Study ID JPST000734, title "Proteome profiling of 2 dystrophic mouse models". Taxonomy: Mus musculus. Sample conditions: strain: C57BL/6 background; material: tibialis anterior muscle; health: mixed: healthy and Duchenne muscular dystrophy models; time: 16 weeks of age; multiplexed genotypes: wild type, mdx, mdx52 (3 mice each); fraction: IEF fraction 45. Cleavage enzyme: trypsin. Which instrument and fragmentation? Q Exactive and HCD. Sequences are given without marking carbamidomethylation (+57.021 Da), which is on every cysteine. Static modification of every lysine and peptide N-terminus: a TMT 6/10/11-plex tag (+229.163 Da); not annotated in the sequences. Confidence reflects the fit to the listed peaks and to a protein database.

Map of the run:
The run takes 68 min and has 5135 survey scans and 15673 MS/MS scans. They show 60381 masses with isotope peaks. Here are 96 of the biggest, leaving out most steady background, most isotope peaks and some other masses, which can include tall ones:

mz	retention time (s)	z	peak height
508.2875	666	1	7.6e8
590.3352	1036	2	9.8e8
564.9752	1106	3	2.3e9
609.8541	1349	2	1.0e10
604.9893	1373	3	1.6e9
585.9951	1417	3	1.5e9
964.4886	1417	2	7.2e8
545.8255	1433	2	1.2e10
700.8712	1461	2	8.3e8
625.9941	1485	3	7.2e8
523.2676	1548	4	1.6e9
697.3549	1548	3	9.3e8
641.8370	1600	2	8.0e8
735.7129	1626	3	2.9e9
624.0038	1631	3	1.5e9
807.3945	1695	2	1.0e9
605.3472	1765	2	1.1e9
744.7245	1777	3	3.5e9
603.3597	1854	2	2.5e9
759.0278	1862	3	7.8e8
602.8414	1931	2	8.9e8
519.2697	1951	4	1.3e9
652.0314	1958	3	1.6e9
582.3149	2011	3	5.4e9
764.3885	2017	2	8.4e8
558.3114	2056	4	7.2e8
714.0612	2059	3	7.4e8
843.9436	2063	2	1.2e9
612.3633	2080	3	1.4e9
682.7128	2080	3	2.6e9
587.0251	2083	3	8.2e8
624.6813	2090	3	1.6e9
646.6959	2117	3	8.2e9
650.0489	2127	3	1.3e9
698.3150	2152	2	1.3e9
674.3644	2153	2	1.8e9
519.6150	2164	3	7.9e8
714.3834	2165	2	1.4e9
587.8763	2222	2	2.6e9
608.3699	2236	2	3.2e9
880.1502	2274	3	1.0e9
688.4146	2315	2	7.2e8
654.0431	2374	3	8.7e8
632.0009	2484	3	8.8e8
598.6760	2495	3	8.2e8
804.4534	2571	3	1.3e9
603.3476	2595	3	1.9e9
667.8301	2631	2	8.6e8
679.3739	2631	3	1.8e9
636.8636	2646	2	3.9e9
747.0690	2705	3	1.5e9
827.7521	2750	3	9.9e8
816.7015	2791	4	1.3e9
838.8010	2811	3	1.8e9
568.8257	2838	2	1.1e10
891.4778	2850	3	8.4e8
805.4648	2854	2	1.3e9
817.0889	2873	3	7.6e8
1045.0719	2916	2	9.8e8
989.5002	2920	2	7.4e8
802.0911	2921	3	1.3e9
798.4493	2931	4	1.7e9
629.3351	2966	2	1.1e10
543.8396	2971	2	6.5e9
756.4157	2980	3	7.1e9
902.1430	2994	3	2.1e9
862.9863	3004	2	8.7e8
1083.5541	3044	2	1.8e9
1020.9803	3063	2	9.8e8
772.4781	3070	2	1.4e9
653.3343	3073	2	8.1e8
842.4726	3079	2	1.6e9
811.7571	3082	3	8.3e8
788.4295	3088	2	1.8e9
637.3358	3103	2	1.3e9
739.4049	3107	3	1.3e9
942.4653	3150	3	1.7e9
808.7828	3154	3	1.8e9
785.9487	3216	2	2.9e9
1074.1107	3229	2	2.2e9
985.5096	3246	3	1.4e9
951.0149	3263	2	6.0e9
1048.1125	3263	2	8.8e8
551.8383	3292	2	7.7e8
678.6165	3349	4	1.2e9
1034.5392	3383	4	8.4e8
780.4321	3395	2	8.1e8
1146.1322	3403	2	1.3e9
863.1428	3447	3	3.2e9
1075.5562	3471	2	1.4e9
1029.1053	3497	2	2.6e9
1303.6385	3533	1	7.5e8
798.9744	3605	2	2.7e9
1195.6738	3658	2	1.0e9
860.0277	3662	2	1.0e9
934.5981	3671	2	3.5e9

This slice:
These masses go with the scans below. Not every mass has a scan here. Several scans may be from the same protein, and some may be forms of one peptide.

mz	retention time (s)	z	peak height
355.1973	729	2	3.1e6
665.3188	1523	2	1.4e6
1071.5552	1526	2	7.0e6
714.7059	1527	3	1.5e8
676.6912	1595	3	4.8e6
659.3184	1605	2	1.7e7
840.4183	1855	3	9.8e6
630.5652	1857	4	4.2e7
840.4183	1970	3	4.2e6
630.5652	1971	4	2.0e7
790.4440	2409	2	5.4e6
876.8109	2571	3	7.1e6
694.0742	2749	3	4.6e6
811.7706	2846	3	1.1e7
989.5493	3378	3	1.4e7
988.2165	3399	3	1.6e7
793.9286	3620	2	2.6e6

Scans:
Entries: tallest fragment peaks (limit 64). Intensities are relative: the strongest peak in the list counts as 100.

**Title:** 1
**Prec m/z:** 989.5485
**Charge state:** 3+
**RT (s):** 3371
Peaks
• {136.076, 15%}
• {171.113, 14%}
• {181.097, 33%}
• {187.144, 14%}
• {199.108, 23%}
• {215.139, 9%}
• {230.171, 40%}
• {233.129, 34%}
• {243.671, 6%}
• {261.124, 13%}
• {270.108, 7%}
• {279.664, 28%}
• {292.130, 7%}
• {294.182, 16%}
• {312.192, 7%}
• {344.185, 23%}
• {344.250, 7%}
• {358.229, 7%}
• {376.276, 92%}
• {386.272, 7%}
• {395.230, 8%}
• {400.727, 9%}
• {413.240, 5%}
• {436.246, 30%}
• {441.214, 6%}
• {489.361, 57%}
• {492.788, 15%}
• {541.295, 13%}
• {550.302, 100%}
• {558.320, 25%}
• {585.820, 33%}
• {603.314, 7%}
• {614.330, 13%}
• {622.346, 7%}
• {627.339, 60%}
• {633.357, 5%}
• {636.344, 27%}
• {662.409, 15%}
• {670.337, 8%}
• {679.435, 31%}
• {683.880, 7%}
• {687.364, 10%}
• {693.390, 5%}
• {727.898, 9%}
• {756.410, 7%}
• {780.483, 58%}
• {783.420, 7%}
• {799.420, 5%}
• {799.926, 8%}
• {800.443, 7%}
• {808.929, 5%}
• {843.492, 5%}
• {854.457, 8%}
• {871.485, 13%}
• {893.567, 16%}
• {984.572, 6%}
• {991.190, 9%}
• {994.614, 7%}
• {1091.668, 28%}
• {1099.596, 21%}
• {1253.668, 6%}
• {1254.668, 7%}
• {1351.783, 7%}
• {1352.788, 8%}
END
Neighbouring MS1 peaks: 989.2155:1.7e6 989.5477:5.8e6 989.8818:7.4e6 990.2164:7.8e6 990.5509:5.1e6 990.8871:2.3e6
Call: RGDEIALDATISGSPYPTITW[+3.9949]IK, fairly high, 90%
Ion assignments:
376.28,y1 +K
489.36,y2 +I
679.44,y3 +W[+3.9949]
780.48,y4 +T
893.57,y5 +I
994.61,y6 +T
1091.67,y7 +P
1351.78,y9 +PY
386.27,b1 +R
558.32,b3 +GD
279.66,b3++
687.36,b4 +E
344.19,b4++
800.44,b5 +I
400.73,b5++
871.49,b6 +A
436.25,b6++
984.57,b7 +L
492.79,b7++
1099.60,b8 +D
550.30,b8++
585.82,b9++ +A
636.34,b10++ +T
662.41,y3-NH3
541.30,b3-NH3
670.34,b4-NH3
783.42,b5-NH3
854.46,b6-NH3
1253.67,b10-H2O
627.34,b10-H2O++
683.88,b11-H2O++
799.42,b14-H2O++
843.49,a6
171.11,internal PT-CO
181.10,internal PT-H2O
187.14,internal TI-CO
199.11,internal PT
215.14,internal TI
233.13,internal PY-CO
261.12,internal PY
292.13,internal TW[+3.9949]
294.18,internal PTI-H2O
312.19,internal PTI
413.24,internal IALD
603.31,internal PTITW[+3.9949]
136.08,imm Y
230.17,tag ion
799.93,b14-H2O++ iso1
1254.67,b10-H2O iso1
1352.79,y9 iso1

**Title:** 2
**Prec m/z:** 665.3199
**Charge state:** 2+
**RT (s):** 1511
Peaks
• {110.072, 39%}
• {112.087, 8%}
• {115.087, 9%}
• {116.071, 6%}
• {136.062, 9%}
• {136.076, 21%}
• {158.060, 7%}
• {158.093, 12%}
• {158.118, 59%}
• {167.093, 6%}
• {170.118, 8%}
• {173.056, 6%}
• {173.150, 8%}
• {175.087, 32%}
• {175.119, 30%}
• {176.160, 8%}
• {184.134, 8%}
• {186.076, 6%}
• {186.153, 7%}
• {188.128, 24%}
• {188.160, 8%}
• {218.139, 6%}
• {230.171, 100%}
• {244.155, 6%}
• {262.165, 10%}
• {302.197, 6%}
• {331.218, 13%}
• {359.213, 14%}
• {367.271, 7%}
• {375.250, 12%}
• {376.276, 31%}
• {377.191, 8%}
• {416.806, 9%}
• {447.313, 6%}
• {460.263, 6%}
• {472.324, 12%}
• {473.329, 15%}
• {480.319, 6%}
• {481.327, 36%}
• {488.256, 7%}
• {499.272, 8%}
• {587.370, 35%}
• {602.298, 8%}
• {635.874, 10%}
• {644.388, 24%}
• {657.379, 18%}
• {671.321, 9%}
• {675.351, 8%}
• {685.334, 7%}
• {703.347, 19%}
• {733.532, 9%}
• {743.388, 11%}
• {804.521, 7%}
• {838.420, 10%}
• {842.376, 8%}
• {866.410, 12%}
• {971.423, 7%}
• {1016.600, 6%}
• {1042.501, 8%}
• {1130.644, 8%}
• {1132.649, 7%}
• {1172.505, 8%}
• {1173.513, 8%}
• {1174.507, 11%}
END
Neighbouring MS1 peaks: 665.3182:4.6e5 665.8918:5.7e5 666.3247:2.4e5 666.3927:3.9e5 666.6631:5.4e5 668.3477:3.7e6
Call: EEGGTYW[+15.9949]SR, medium, 75%
Ion assignments:
175.12,y1 +R
842.38,y7
971.42,y8 +E
359.21,b1 +E
488.26,b2 +E
602.30,b4 +GG
703.35,b5 +T
866.41,b6 +Y
158.09,y1-NH3
685.33,b5-H2O
331.22,a1
460.26,a2
675.35,a5
838.42,a6
112.09,imm R-NH3
136.08,imm Y
230.17,tag ion

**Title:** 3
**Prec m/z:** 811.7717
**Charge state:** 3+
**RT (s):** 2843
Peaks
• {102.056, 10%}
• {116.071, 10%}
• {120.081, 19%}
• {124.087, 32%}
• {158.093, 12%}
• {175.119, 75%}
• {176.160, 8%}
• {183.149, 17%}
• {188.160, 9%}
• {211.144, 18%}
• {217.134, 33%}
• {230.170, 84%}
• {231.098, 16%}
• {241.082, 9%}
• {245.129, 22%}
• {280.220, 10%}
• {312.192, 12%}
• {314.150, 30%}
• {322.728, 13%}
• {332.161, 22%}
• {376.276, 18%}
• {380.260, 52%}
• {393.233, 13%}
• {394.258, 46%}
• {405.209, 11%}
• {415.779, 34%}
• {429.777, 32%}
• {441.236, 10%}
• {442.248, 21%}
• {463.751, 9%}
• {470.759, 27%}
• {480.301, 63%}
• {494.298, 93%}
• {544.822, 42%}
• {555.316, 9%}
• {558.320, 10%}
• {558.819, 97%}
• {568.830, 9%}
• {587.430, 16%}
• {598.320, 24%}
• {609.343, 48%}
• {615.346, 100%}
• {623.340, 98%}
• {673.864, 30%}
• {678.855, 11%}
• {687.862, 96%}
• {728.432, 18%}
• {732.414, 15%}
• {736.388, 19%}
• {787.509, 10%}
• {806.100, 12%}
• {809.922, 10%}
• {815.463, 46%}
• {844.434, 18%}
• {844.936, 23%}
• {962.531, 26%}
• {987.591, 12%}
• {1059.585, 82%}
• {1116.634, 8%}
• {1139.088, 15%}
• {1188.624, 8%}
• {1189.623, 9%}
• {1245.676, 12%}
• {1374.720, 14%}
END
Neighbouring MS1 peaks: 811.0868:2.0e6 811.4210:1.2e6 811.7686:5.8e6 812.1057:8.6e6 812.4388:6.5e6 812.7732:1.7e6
Call: KGE[+14.0157]AEEEEPFSLPLTER, fairly high, 90%
Ion assignments:
175.12,y1 +R
405.21,y3 +TE
615.35,y5 +PL
728.43,y6 +L
815.46,y7 +S
962.53,y8 +F
1059.59,y9 +P
1188.62,y10 +E
587.43,b1 +K
322.73,b2++ +G
787.51,b3 +E[+14.0157]
394.26,b3++
429.78,b4++ +A
987.59,b5 +E
494.30,b5++
1116.63,b6 +E
558.82,b6++
1245.68,b7 +E
623.34,b7++
1374.72,b8 +E
687.86,b8++
736.39,b9++ +P
809.92,b10++ +F
158.09,y1-NH3
598.32,y5-NH3
678.86,b8-H2O++
844.43,b11-H2O++
806.10,parent-NH3+++
183.15,internal LP-CO
211.14,internal LP
217.13,internal PF-CO
231.10,internal TE
245.13,internal PF
312.19,internal PLT
314.15,internal PFS-H2O
332.16,internal PFS
441.24,internal PLTE
102.06,imm E
120.08,imm F
230.17,tag ion
844.94,b11-H2O++ iso1
1189.62,y10 iso1

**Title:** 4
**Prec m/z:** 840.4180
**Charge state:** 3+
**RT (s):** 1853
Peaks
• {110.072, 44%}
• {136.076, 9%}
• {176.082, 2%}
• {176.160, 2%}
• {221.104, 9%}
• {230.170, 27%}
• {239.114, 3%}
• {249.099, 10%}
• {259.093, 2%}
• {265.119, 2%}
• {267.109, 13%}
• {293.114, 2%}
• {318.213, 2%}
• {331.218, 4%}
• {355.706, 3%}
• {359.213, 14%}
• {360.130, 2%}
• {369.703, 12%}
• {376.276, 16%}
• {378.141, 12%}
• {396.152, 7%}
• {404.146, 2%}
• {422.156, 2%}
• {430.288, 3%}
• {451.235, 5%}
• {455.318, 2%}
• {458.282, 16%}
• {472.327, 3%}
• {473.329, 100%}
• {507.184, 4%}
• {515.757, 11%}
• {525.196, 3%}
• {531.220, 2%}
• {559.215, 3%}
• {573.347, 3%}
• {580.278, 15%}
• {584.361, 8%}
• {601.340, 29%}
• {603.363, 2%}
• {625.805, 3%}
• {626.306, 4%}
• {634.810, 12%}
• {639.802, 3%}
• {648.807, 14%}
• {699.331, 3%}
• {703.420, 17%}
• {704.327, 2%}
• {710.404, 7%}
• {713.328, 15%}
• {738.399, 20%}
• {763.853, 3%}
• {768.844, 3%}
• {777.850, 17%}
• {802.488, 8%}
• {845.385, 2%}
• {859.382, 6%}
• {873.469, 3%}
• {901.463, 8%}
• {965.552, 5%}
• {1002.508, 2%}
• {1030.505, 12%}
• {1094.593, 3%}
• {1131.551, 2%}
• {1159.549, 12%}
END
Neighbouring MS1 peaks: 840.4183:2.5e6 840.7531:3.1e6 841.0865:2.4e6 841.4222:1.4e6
Call: EVE[+14.0157]HYEEHEEYVTEPK, fairly high, 90%
Ion assignments:
376.28,y1 +K
473.33,y2 +P
703.42,y4 +TE
802.49,y5 +V
965.55,y6 +Y
1094.59,y7 +E
359.21,b1 +E
458.28,b2 +V
601.34,b3 +E[+14.0157]
738.40,b4 +H
369.70,b4++
901.46,b5 +Y
451.24,b5++
1030.51,b6 +E
515.76,b6++
1159.55,b7 +E
580.28,b7++
648.81,b8++ +H
713.33,b9++ +E
777.85,b10++ +E
859.38,b11++ +Y
455.32,y2-H2O
584.36,y3-H2O
639.80,b8-H2O++
704.33,b9-H2O++
768.84,b10-H2O++
331.22,a1
430.29,a2
573.35,a3
710.40,a4
873.47,a5
1002.51,a6
1131.55,a7
239.11,internal EH-CO
249.10,internal EH-H2O
259.09,internal EE
265.12,internal YE-CO
267.11,internal EH
293.11,internal YE
378.14,internal EEH-H2O
396.15,internal EEH
404.15,internal YEE-H2O
422.16,internal YEE
525.20,internal EEHE
559.22,internal HYEE
110.07,imm H
136.08,imm Y
230.17,tag ion

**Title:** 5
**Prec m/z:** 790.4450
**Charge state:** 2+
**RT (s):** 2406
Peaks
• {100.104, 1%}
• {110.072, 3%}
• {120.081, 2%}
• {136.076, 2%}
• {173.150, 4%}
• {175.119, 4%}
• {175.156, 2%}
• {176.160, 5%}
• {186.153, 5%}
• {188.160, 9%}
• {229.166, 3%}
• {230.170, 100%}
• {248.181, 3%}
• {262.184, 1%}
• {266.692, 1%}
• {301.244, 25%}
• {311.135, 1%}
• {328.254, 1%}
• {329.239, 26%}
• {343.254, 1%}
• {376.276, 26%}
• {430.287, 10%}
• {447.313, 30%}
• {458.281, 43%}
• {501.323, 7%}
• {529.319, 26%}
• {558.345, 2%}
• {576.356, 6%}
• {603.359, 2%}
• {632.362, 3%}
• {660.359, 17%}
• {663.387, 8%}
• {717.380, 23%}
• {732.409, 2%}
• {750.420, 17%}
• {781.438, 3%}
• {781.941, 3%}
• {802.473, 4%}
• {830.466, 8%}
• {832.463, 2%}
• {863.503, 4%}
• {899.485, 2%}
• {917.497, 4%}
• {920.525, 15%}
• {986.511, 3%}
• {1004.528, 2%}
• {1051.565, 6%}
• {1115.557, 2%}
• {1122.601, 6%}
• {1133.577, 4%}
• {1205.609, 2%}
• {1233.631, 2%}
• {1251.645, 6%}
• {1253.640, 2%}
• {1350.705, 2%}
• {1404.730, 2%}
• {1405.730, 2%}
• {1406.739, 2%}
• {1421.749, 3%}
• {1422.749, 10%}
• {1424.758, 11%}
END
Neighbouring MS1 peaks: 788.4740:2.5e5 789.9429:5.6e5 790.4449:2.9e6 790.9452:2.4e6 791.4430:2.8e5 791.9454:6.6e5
Call: VEAMGISSEAK, high, 99%
Ion assignments:
376.28,y1 +K
447.31,y2 +A
576.36,y3 +E
663.39,y4 +S
750.42,y5 +S
863.50,y6 +I
920.53,y7 +G
1051.57,y8 +M
1122.60,y9 +A
1251.65,y10 +E
329.24,b1 +V
458.28,b2 +E
529.32,b3 +A
660.36,b4 +M
717.38,b5 +G
830.47,b6 +I
917.50,b7 +S
1004.53,b8 +S
1133.58,b9 +E
558.35,y3-H2O
732.41,y5-H2O
1233.63,y10-H2O
899.49,b7-H2O
986.51,b8-H2O
1115.56,b9-H2O
301.24,a1
430.29,a2
501.32,a3
632.36,a4
802.47,a6
781.44,parent-H2O++
230.17,tag ion
781.94,parent-H2O++ iso1

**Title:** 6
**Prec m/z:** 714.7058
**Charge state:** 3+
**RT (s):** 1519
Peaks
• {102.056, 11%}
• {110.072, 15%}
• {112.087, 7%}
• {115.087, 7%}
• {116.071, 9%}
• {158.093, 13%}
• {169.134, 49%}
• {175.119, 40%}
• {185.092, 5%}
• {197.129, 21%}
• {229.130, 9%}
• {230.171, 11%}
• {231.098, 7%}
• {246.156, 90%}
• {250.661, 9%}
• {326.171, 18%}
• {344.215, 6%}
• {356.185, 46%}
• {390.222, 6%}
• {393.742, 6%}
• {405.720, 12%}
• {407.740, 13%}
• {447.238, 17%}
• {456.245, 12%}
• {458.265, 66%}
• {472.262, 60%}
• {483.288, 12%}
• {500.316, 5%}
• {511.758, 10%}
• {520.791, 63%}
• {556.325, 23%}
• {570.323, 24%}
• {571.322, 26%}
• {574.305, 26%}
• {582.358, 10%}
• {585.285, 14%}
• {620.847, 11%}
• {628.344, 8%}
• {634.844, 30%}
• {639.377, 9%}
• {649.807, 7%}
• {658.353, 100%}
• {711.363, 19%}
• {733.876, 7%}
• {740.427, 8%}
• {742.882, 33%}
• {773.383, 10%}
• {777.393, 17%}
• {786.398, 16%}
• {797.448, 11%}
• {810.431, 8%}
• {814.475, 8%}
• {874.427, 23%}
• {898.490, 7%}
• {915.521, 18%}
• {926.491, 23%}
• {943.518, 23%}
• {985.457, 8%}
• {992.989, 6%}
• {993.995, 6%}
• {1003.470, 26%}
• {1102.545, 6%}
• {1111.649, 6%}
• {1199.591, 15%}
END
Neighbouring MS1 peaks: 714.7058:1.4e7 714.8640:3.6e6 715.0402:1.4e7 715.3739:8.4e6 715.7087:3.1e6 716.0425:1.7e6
Call: NRVGTGEPVETDSPVEAR, high, 99%
Ion assignments:
175.12,y1 +R
246.16,y2 +A
571.32,y5 +PVE
658.35,y6 +S
773.38,y7 +D
874.43,y8 +T
1003.47,y9 +E
1102.55,y10 +V
1199.59,y11 +P
344.22,b1 +N
500.32,b2 +R
250.66,b2++
814.48,b6
407.74,b6++
943.52,b7 +E
472.26,b7++
520.79,b8++ +P
570.32,b9++ +V
634.84,b10++ +E
742.88,b12++ +TD
786.40,b13++ +S
158.09,y1-NH3
229.13,y2-NH3
985.46,y9-H2O
483.29,b2-NH3
582.36,b3-NH3
639.38,b4-NH3
740.43,b5-NH3
797.45,b6-NH3
926.49,b7-NH3
733.88,b12-H2O++
777.39,b13-H2O++
915.52,a7
169.13,internal PV-CO
185.09,internal SP
197.13,internal PV
231.10,internal ET
326.17,internal EPV
102.06,imm E
112.09,imm R-NH3
230.17,tag ion

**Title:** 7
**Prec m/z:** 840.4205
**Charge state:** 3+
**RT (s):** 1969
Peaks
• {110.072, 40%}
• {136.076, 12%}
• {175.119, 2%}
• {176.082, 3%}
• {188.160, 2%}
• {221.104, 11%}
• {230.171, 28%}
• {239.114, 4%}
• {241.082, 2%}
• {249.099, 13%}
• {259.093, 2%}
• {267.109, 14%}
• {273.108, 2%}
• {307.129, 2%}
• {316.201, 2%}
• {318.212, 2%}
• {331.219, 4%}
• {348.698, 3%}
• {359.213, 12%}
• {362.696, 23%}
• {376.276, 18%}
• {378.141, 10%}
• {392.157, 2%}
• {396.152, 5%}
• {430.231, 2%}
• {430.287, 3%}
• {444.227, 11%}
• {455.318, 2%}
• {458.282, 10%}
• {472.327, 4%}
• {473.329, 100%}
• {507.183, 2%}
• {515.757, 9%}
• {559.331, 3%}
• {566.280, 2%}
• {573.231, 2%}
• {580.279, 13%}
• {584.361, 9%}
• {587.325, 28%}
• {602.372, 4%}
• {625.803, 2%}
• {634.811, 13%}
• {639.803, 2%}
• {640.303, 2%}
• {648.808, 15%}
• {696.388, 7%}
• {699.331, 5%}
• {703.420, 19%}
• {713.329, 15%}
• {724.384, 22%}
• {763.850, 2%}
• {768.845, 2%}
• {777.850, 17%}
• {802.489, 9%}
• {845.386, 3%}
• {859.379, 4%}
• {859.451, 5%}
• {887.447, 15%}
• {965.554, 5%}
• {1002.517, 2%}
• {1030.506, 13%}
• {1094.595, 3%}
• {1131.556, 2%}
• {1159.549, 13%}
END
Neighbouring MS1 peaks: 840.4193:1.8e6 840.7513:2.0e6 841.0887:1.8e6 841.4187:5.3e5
Same precursor as scan 4, but 2 min later. A modification may sit on another residue here, which would move the fragments between the two sites. Shared peaks include scan 4's b10++, b11++, y1, y2, y4, y5, y6 and y7.
Call: EVEHYE[+14.0157]EHEEYVTEPK, fairly high, 90%
Ion assignments:
376.28,y1 +K
473.33,y2 +P
602.37,y3 +E
703.42,y4 +T
802.49,y5 +V
965.55,y6 +Y
1094.60,y7 +E
359.21,b1 +E
458.28,b2 +V
587.33,b3 +E
724.38,b4 +H
362.70,b4++
887.45,b5 +Y
444.23,b5++
1030.51,b6 +E[+14.0157]
515.76,b6++
1159.55,b7 +E
580.28,b7++
648.81,b8++ +H
713.33,b9++ +E
777.85,b10++ +E
859.38,b11++ +Y
455.32,y2-H2O
584.36,y3-H2O
639.80,b8-H2O++
768.85,b10-H2O++
331.22,a1
430.29,a2
559.33,a3
696.39,a4
859.45,a5
1002.52,a6
1131.56,a7
239.11,internal EH-CO
241.08,internal EE-H2O
249.10,internal EH-H2O
259.09,internal EE
267.11,internal EH
273.11,internal E[+14.0157]E
307.13,internal YE[+14.0157]
378.14,internal EHE-H2O
396.15,internal EHE
573.23,internal EHYE[+14.0157]
110.07,imm H
136.08,imm Y
230.17,tag ion
640.30,b8-H2O++ iso1

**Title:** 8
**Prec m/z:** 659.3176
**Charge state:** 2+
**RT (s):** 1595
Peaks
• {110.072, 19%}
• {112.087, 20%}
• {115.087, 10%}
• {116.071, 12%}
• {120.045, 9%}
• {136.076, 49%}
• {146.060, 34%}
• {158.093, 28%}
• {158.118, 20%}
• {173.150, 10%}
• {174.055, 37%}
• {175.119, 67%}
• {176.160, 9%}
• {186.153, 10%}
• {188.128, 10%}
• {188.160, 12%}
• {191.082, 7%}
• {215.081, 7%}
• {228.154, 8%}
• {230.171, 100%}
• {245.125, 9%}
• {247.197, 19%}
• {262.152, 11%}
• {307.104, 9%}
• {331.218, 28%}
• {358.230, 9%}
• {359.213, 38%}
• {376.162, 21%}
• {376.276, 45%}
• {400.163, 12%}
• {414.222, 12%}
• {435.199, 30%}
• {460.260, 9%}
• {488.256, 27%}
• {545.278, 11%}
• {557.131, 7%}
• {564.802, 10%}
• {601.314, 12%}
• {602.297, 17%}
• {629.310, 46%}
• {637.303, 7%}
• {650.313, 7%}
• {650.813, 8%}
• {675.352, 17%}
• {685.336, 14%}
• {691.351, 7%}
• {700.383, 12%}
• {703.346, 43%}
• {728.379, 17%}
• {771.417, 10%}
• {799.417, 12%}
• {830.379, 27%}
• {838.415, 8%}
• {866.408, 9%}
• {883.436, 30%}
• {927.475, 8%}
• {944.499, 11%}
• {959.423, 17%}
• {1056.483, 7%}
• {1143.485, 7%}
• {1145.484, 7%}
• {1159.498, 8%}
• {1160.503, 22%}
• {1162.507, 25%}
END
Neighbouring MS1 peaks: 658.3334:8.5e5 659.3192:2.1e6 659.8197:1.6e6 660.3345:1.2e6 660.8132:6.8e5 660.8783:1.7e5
Call: EEGGTYW[+3.9949]SR, fairly high, 90%
Ion assignments:
175.12,y1 +R
262.15,y2 +S
830.38,y7
959.42,y8 +E
359.21,b1 +E
488.26,b2 +E
545.28,b3 +G
602.30,b4 +G
703.35,b5 +T
866.41,b6 +Y
1056.48,b7 +W[+3.9949]
158.09,y1-NH3
245.13,y2-NH3
435.20,y3-NH3
685.34,b5-H2O
331.22,a1
460.26,a2
675.35,a5
838.42,a6
650.31,parent-H2O++
112.09,imm R-NH3
136.08,imm Y
230.17,tag ion
650.81,parent-H2O++ iso1

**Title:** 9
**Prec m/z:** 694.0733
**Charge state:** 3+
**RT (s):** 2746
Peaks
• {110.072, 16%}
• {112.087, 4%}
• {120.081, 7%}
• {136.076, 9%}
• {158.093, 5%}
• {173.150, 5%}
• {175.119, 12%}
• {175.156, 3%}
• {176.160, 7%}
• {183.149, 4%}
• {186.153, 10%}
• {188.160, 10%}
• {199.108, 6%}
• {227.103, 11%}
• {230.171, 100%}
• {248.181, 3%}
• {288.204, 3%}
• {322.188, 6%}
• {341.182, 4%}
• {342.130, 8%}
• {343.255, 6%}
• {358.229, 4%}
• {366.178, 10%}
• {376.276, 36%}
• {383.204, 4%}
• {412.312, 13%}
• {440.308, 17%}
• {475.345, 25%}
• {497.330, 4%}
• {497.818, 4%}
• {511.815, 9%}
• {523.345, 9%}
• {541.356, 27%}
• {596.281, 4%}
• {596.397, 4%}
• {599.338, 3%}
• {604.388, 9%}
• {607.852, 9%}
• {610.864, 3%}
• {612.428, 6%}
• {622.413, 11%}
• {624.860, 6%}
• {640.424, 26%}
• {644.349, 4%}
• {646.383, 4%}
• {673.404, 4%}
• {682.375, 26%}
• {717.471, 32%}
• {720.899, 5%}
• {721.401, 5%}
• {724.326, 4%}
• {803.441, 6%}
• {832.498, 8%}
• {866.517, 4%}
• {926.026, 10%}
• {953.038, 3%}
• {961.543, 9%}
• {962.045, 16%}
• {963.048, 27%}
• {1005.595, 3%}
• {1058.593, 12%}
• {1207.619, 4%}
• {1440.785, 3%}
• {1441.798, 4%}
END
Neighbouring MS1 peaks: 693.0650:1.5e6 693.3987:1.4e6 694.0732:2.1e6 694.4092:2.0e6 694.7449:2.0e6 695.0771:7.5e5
Call: PITVPERPEDLEVK, high, 99%
Ion assignments:
376.28,y1 +K
475.35,y2 +V
604.39,y3 +E
717.47,y4 +L
832.50,y5 +D
961.54,y6 +E
1058.59,y7 +P
607.85,y8++ +R
1440.79,y10 +PE
720.90,y10++
440.31,b2 +PI
541.36,b3 +T
640.42,b4 +V
866.52,b6 +PE
511.82,b7++ +R
624.86,b9++ +PE
682.38,b10++ +D
803.44,b12++ +LE
599.34,y8-NH3++
523.35,b3-H2O
622.41,b4-H2O
1005.60,b7-NH3
412.31,a2
612.43,a4
199.11,internal PE-CO
227.10,internal PE
342.13,internal PED
383.20,internal PER
724.33,internal PERPED
112.09,imm R-NH3
230.17,tag ion
721.40,y10++ iso1
1441.80,y10 iso1

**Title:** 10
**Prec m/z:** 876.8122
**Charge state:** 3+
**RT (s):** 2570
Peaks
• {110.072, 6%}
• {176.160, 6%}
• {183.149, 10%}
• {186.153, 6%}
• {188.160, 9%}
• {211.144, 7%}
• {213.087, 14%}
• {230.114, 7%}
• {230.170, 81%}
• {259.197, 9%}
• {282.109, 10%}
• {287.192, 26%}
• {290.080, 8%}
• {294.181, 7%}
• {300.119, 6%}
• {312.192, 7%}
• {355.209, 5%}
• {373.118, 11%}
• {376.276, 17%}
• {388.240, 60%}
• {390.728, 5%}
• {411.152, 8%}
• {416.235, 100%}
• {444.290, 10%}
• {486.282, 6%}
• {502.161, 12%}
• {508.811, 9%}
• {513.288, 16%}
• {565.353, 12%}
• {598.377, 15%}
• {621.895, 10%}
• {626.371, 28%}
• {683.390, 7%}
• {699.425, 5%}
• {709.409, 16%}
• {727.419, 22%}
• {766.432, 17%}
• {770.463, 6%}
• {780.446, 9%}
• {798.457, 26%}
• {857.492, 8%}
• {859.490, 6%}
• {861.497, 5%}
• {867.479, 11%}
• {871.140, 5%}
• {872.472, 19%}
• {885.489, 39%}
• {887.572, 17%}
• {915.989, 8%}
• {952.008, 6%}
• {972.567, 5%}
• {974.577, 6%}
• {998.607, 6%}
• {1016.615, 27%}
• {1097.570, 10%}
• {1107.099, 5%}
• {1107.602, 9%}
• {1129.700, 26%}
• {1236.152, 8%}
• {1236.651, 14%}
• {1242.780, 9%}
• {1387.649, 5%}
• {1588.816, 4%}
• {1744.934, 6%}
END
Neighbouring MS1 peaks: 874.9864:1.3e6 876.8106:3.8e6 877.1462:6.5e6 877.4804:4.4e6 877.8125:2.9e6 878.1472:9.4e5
Call: GEPLTASPDCEIIED[-18.0106]GKK, fairly high, 90%
Ion assignments:
376.28,y1 +K
887.57,y4 +D[-18.0106]GK
444.29,y4++
1016.62,y5 +E
508.81,y5++
1129.70,y6 +I
565.35,y6++
1242.78,y7 +I
621.90,y7++
766.43,y9++ +CE
872.47,y11++ +PD
915.99,y12++ +S
1107.10,y16++
287.19,b1 +G
416.24,b2 +E
513.29,b3 +P
626.37,b4 +L
727.42,b5 +T
798.46,b6 +A
885.49,b7 +S
1097.57,b9 +PD
998.61,y5-H2O
709.41,b5-H2O
780.45,b6-H2O
867.48,b7-H2O
259.20,a1
388.24,a2
598.38,a4
699.43,a5
770.46,a6
857.49,a7
871.14,parent-NH3+++
183.15,internal PL-CO
211.14,internal PL
213.09,internal PD
282.11,internal SPD-H2O
290.08,internal CE
294.18,internal PLT-H2O
300.12,internal SPD
312.19,internal PLT
373.12,internal PDC
502.16,internal PDCE
230.17,tag ion
1107.60,y16++ iso1

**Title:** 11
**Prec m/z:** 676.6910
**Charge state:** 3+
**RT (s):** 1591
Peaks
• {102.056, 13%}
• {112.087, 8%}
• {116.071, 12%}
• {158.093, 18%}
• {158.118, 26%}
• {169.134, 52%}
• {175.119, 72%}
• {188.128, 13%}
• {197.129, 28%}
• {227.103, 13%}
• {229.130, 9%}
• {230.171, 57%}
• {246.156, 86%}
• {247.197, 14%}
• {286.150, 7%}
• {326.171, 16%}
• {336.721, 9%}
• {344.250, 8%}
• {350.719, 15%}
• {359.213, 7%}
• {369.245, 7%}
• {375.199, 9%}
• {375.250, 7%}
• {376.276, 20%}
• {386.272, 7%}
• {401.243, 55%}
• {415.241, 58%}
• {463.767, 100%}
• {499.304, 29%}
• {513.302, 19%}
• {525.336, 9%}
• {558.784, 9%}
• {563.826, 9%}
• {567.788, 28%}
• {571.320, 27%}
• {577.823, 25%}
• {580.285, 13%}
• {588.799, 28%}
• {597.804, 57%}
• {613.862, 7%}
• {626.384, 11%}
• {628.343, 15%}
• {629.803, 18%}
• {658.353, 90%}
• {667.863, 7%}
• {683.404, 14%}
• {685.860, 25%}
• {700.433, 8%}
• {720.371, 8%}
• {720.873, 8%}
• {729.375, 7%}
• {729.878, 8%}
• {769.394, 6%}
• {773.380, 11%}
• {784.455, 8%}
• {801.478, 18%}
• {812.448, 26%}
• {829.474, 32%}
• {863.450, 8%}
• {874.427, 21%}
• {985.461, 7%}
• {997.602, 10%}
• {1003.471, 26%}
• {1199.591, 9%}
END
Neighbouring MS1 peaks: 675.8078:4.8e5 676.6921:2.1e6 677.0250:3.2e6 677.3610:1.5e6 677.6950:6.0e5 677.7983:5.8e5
Compared with scan 6, this peptide measures about 114.04 Da lighter. Shared peaks include scan 6's y1, y2, y5, y6, y7, y8, y9 and y11. Shifted by that mass, divided by the ion's charge: that scan's b2 to 386.27 (b1 here), b6 to 700.43 (b5 here), b6++ to 350.72 (b5++ here), b7 to 829.47 (b6 here), b7++ to 415.24 (b6++ here).
Call: RVGTGEPVETDSPVEAR, high, 99%
Ion assignments:
175.12,y1 +R
246.16,y2 +A
375.20,y3 +E
571.32,y5 +PV
658.35,y6 +S
773.38,y7 +D
874.43,y8 +T
1003.47,y9 +E
1199.59,y11 +PV
386.27,b1 +R
700.43,b5
350.72,b5++
829.47,b6 +E
415.24,b6++
463.77,b7++ +P
513.30,b8++ +V
577.82,b9++ +E
628.34,b10++ +T
685.86,b11++ +D
729.38,b12++ +S
158.09,y1-NH3
229.13,y2-NH3
985.46,y9-H2O
525.34,b3-NH3
626.38,b4-NH3
683.40,b5-NH3
812.45,b6-NH3
720.37,b12-H2O++
769.39,b13-NH3++
801.48,a6
169.13,internal PV-CO
197.13,internal PV
227.10,internal EP
326.17,internal EPV
102.06,imm E
112.09,imm R-NH3
230.17,tag ion
720.87,b12-H2O++ iso1
729.88,b12++ iso1

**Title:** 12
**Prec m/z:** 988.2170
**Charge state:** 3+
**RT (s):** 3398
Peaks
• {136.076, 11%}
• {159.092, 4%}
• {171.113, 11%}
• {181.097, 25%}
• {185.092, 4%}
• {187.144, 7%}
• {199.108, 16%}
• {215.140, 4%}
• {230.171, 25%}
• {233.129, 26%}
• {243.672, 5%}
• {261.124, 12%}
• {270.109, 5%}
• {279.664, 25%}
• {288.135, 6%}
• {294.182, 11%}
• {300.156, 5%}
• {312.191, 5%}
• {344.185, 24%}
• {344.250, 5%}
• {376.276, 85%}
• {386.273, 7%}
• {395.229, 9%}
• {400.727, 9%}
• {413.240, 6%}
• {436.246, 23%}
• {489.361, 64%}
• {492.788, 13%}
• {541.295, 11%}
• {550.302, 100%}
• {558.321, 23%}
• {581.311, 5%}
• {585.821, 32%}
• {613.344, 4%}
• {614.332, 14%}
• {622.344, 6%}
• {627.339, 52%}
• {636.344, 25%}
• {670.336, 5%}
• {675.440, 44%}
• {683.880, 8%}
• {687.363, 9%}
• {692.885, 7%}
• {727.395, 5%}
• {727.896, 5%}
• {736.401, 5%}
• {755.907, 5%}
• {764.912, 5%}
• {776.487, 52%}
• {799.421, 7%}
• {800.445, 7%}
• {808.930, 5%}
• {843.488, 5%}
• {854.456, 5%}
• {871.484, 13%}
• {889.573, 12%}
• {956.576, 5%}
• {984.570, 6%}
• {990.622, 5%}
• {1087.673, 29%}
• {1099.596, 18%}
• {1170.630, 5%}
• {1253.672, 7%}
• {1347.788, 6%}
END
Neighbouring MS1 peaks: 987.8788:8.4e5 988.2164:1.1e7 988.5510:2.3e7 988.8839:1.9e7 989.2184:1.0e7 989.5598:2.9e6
Compared with scan 1, this peptide measures about 3.99 Da lighter. Recurring here: that scan's b7, b7++, b8, b8++, b9++, b10++, y1 and y2. Shifted by that mass: that scan's y3 to 675.44, y4 to 776.49, y5 to 889.57, y6 to 990.62, y7 to 1087.67.
Call: RGDEIALDATISGSPYPTITWIK, high, 99%
Ion assignments:
376.28,y1 +K
489.36,y2 +I
675.44,y3 +W
776.49,y4 +T
889.57,y5 +I
990.62,y6 +T
1087.67,y7 +P
1347.79,y9 +PY
386.27,b1 +R
558.32,b3 +GD
279.66,b3++
687.36,b4 +E
344.19,b4++
800.45,b5 +I
400.73,b5++
871.48,b6 +A
436.25,b6++
984.57,b7 +L
492.79,b7++
1099.60,b8 +D
550.30,b8++
1170.63,b9 +A
585.82,b9++
636.34,b10++ +T
692.89,b11++ +I
736.40,b12++ +S
764.91,b13++ +G
541.30,b3-NH3
670.34,b4-NH3
854.46,b6-NH3
1253.67,b10-H2O
627.34,b10-H2O++
683.88,b11-H2O++
727.40,b12-H2O++
755.91,b13-H2O++
799.42,b14-H2O++
843.49,a6
956.58,a7
171.11,internal PT-CO
181.10,internal PT-H2O
185.09,internal SP
187.14,internal TI-CO
199.11,internal PT
215.14,internal TI
233.13,internal PY-CO
261.12,internal PY
288.14,internal TW
294.18,internal PTI-H2O
300.16,internal ALD
312.19,internal PTI
413.24,internal IALD
136.08,imm Y
159.09,imm W
230.17,tag ion
727.90,b12-H2O++ iso1

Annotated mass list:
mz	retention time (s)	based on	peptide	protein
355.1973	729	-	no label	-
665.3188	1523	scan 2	EEGGTYW[+15.9949]SR (uncertain)	Ttn, if the peptide is right
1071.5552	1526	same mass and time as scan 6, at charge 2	NRVGTGEPVETDSPVEAR	Ttn
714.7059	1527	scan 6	NRVGTGEPVETDSPVEAR	Ttn
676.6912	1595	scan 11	RVGTGEPVETDSPVEAR	Ttn
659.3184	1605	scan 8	EEGGTYW[+3.9949]SR	Ttn
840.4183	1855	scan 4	EVE[+14.0157]HYEEHEEYVTEPK	Ttn
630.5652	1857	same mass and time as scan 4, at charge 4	EVE[+14.0157]HYEEHEEYVTEPK	Ttn
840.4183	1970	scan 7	EVEHYE[+14.0157]EHEEYVTEPK	Ttn
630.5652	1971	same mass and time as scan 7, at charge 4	EVEHYE[+14.0157]EHEEYVTEPK	Ttn
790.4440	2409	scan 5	VEAMGISSEAK	Ttn
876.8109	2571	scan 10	GEPLTASPDCEIIED[-18.0106]GKK	Ttn
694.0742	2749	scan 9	PITVPERPEDLEVK	Ttn
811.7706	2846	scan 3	KGE[+14.0157]AEEEEPFSLPLTER	Ttn
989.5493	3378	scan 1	RGDEIALDATISGSPYPTITW[+3.9949]IK	Ttn
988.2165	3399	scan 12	RGDEIALDATISGSPYPTITWIK	Ttn
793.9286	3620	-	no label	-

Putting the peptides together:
- Scans 1, 3, 4, 5, 6, 7, 8, 9, 10, 11 and 12: 9 peptides of Titin (Ttn, A2ASS6). These scans cover residues 10649-10664, 13576-13593, 13789-13799, 14957-14974, 16482-16504, 16526-16542, 17428-17436 and 18502-18515 of its 35213 residues. Scan 2 may belong here too.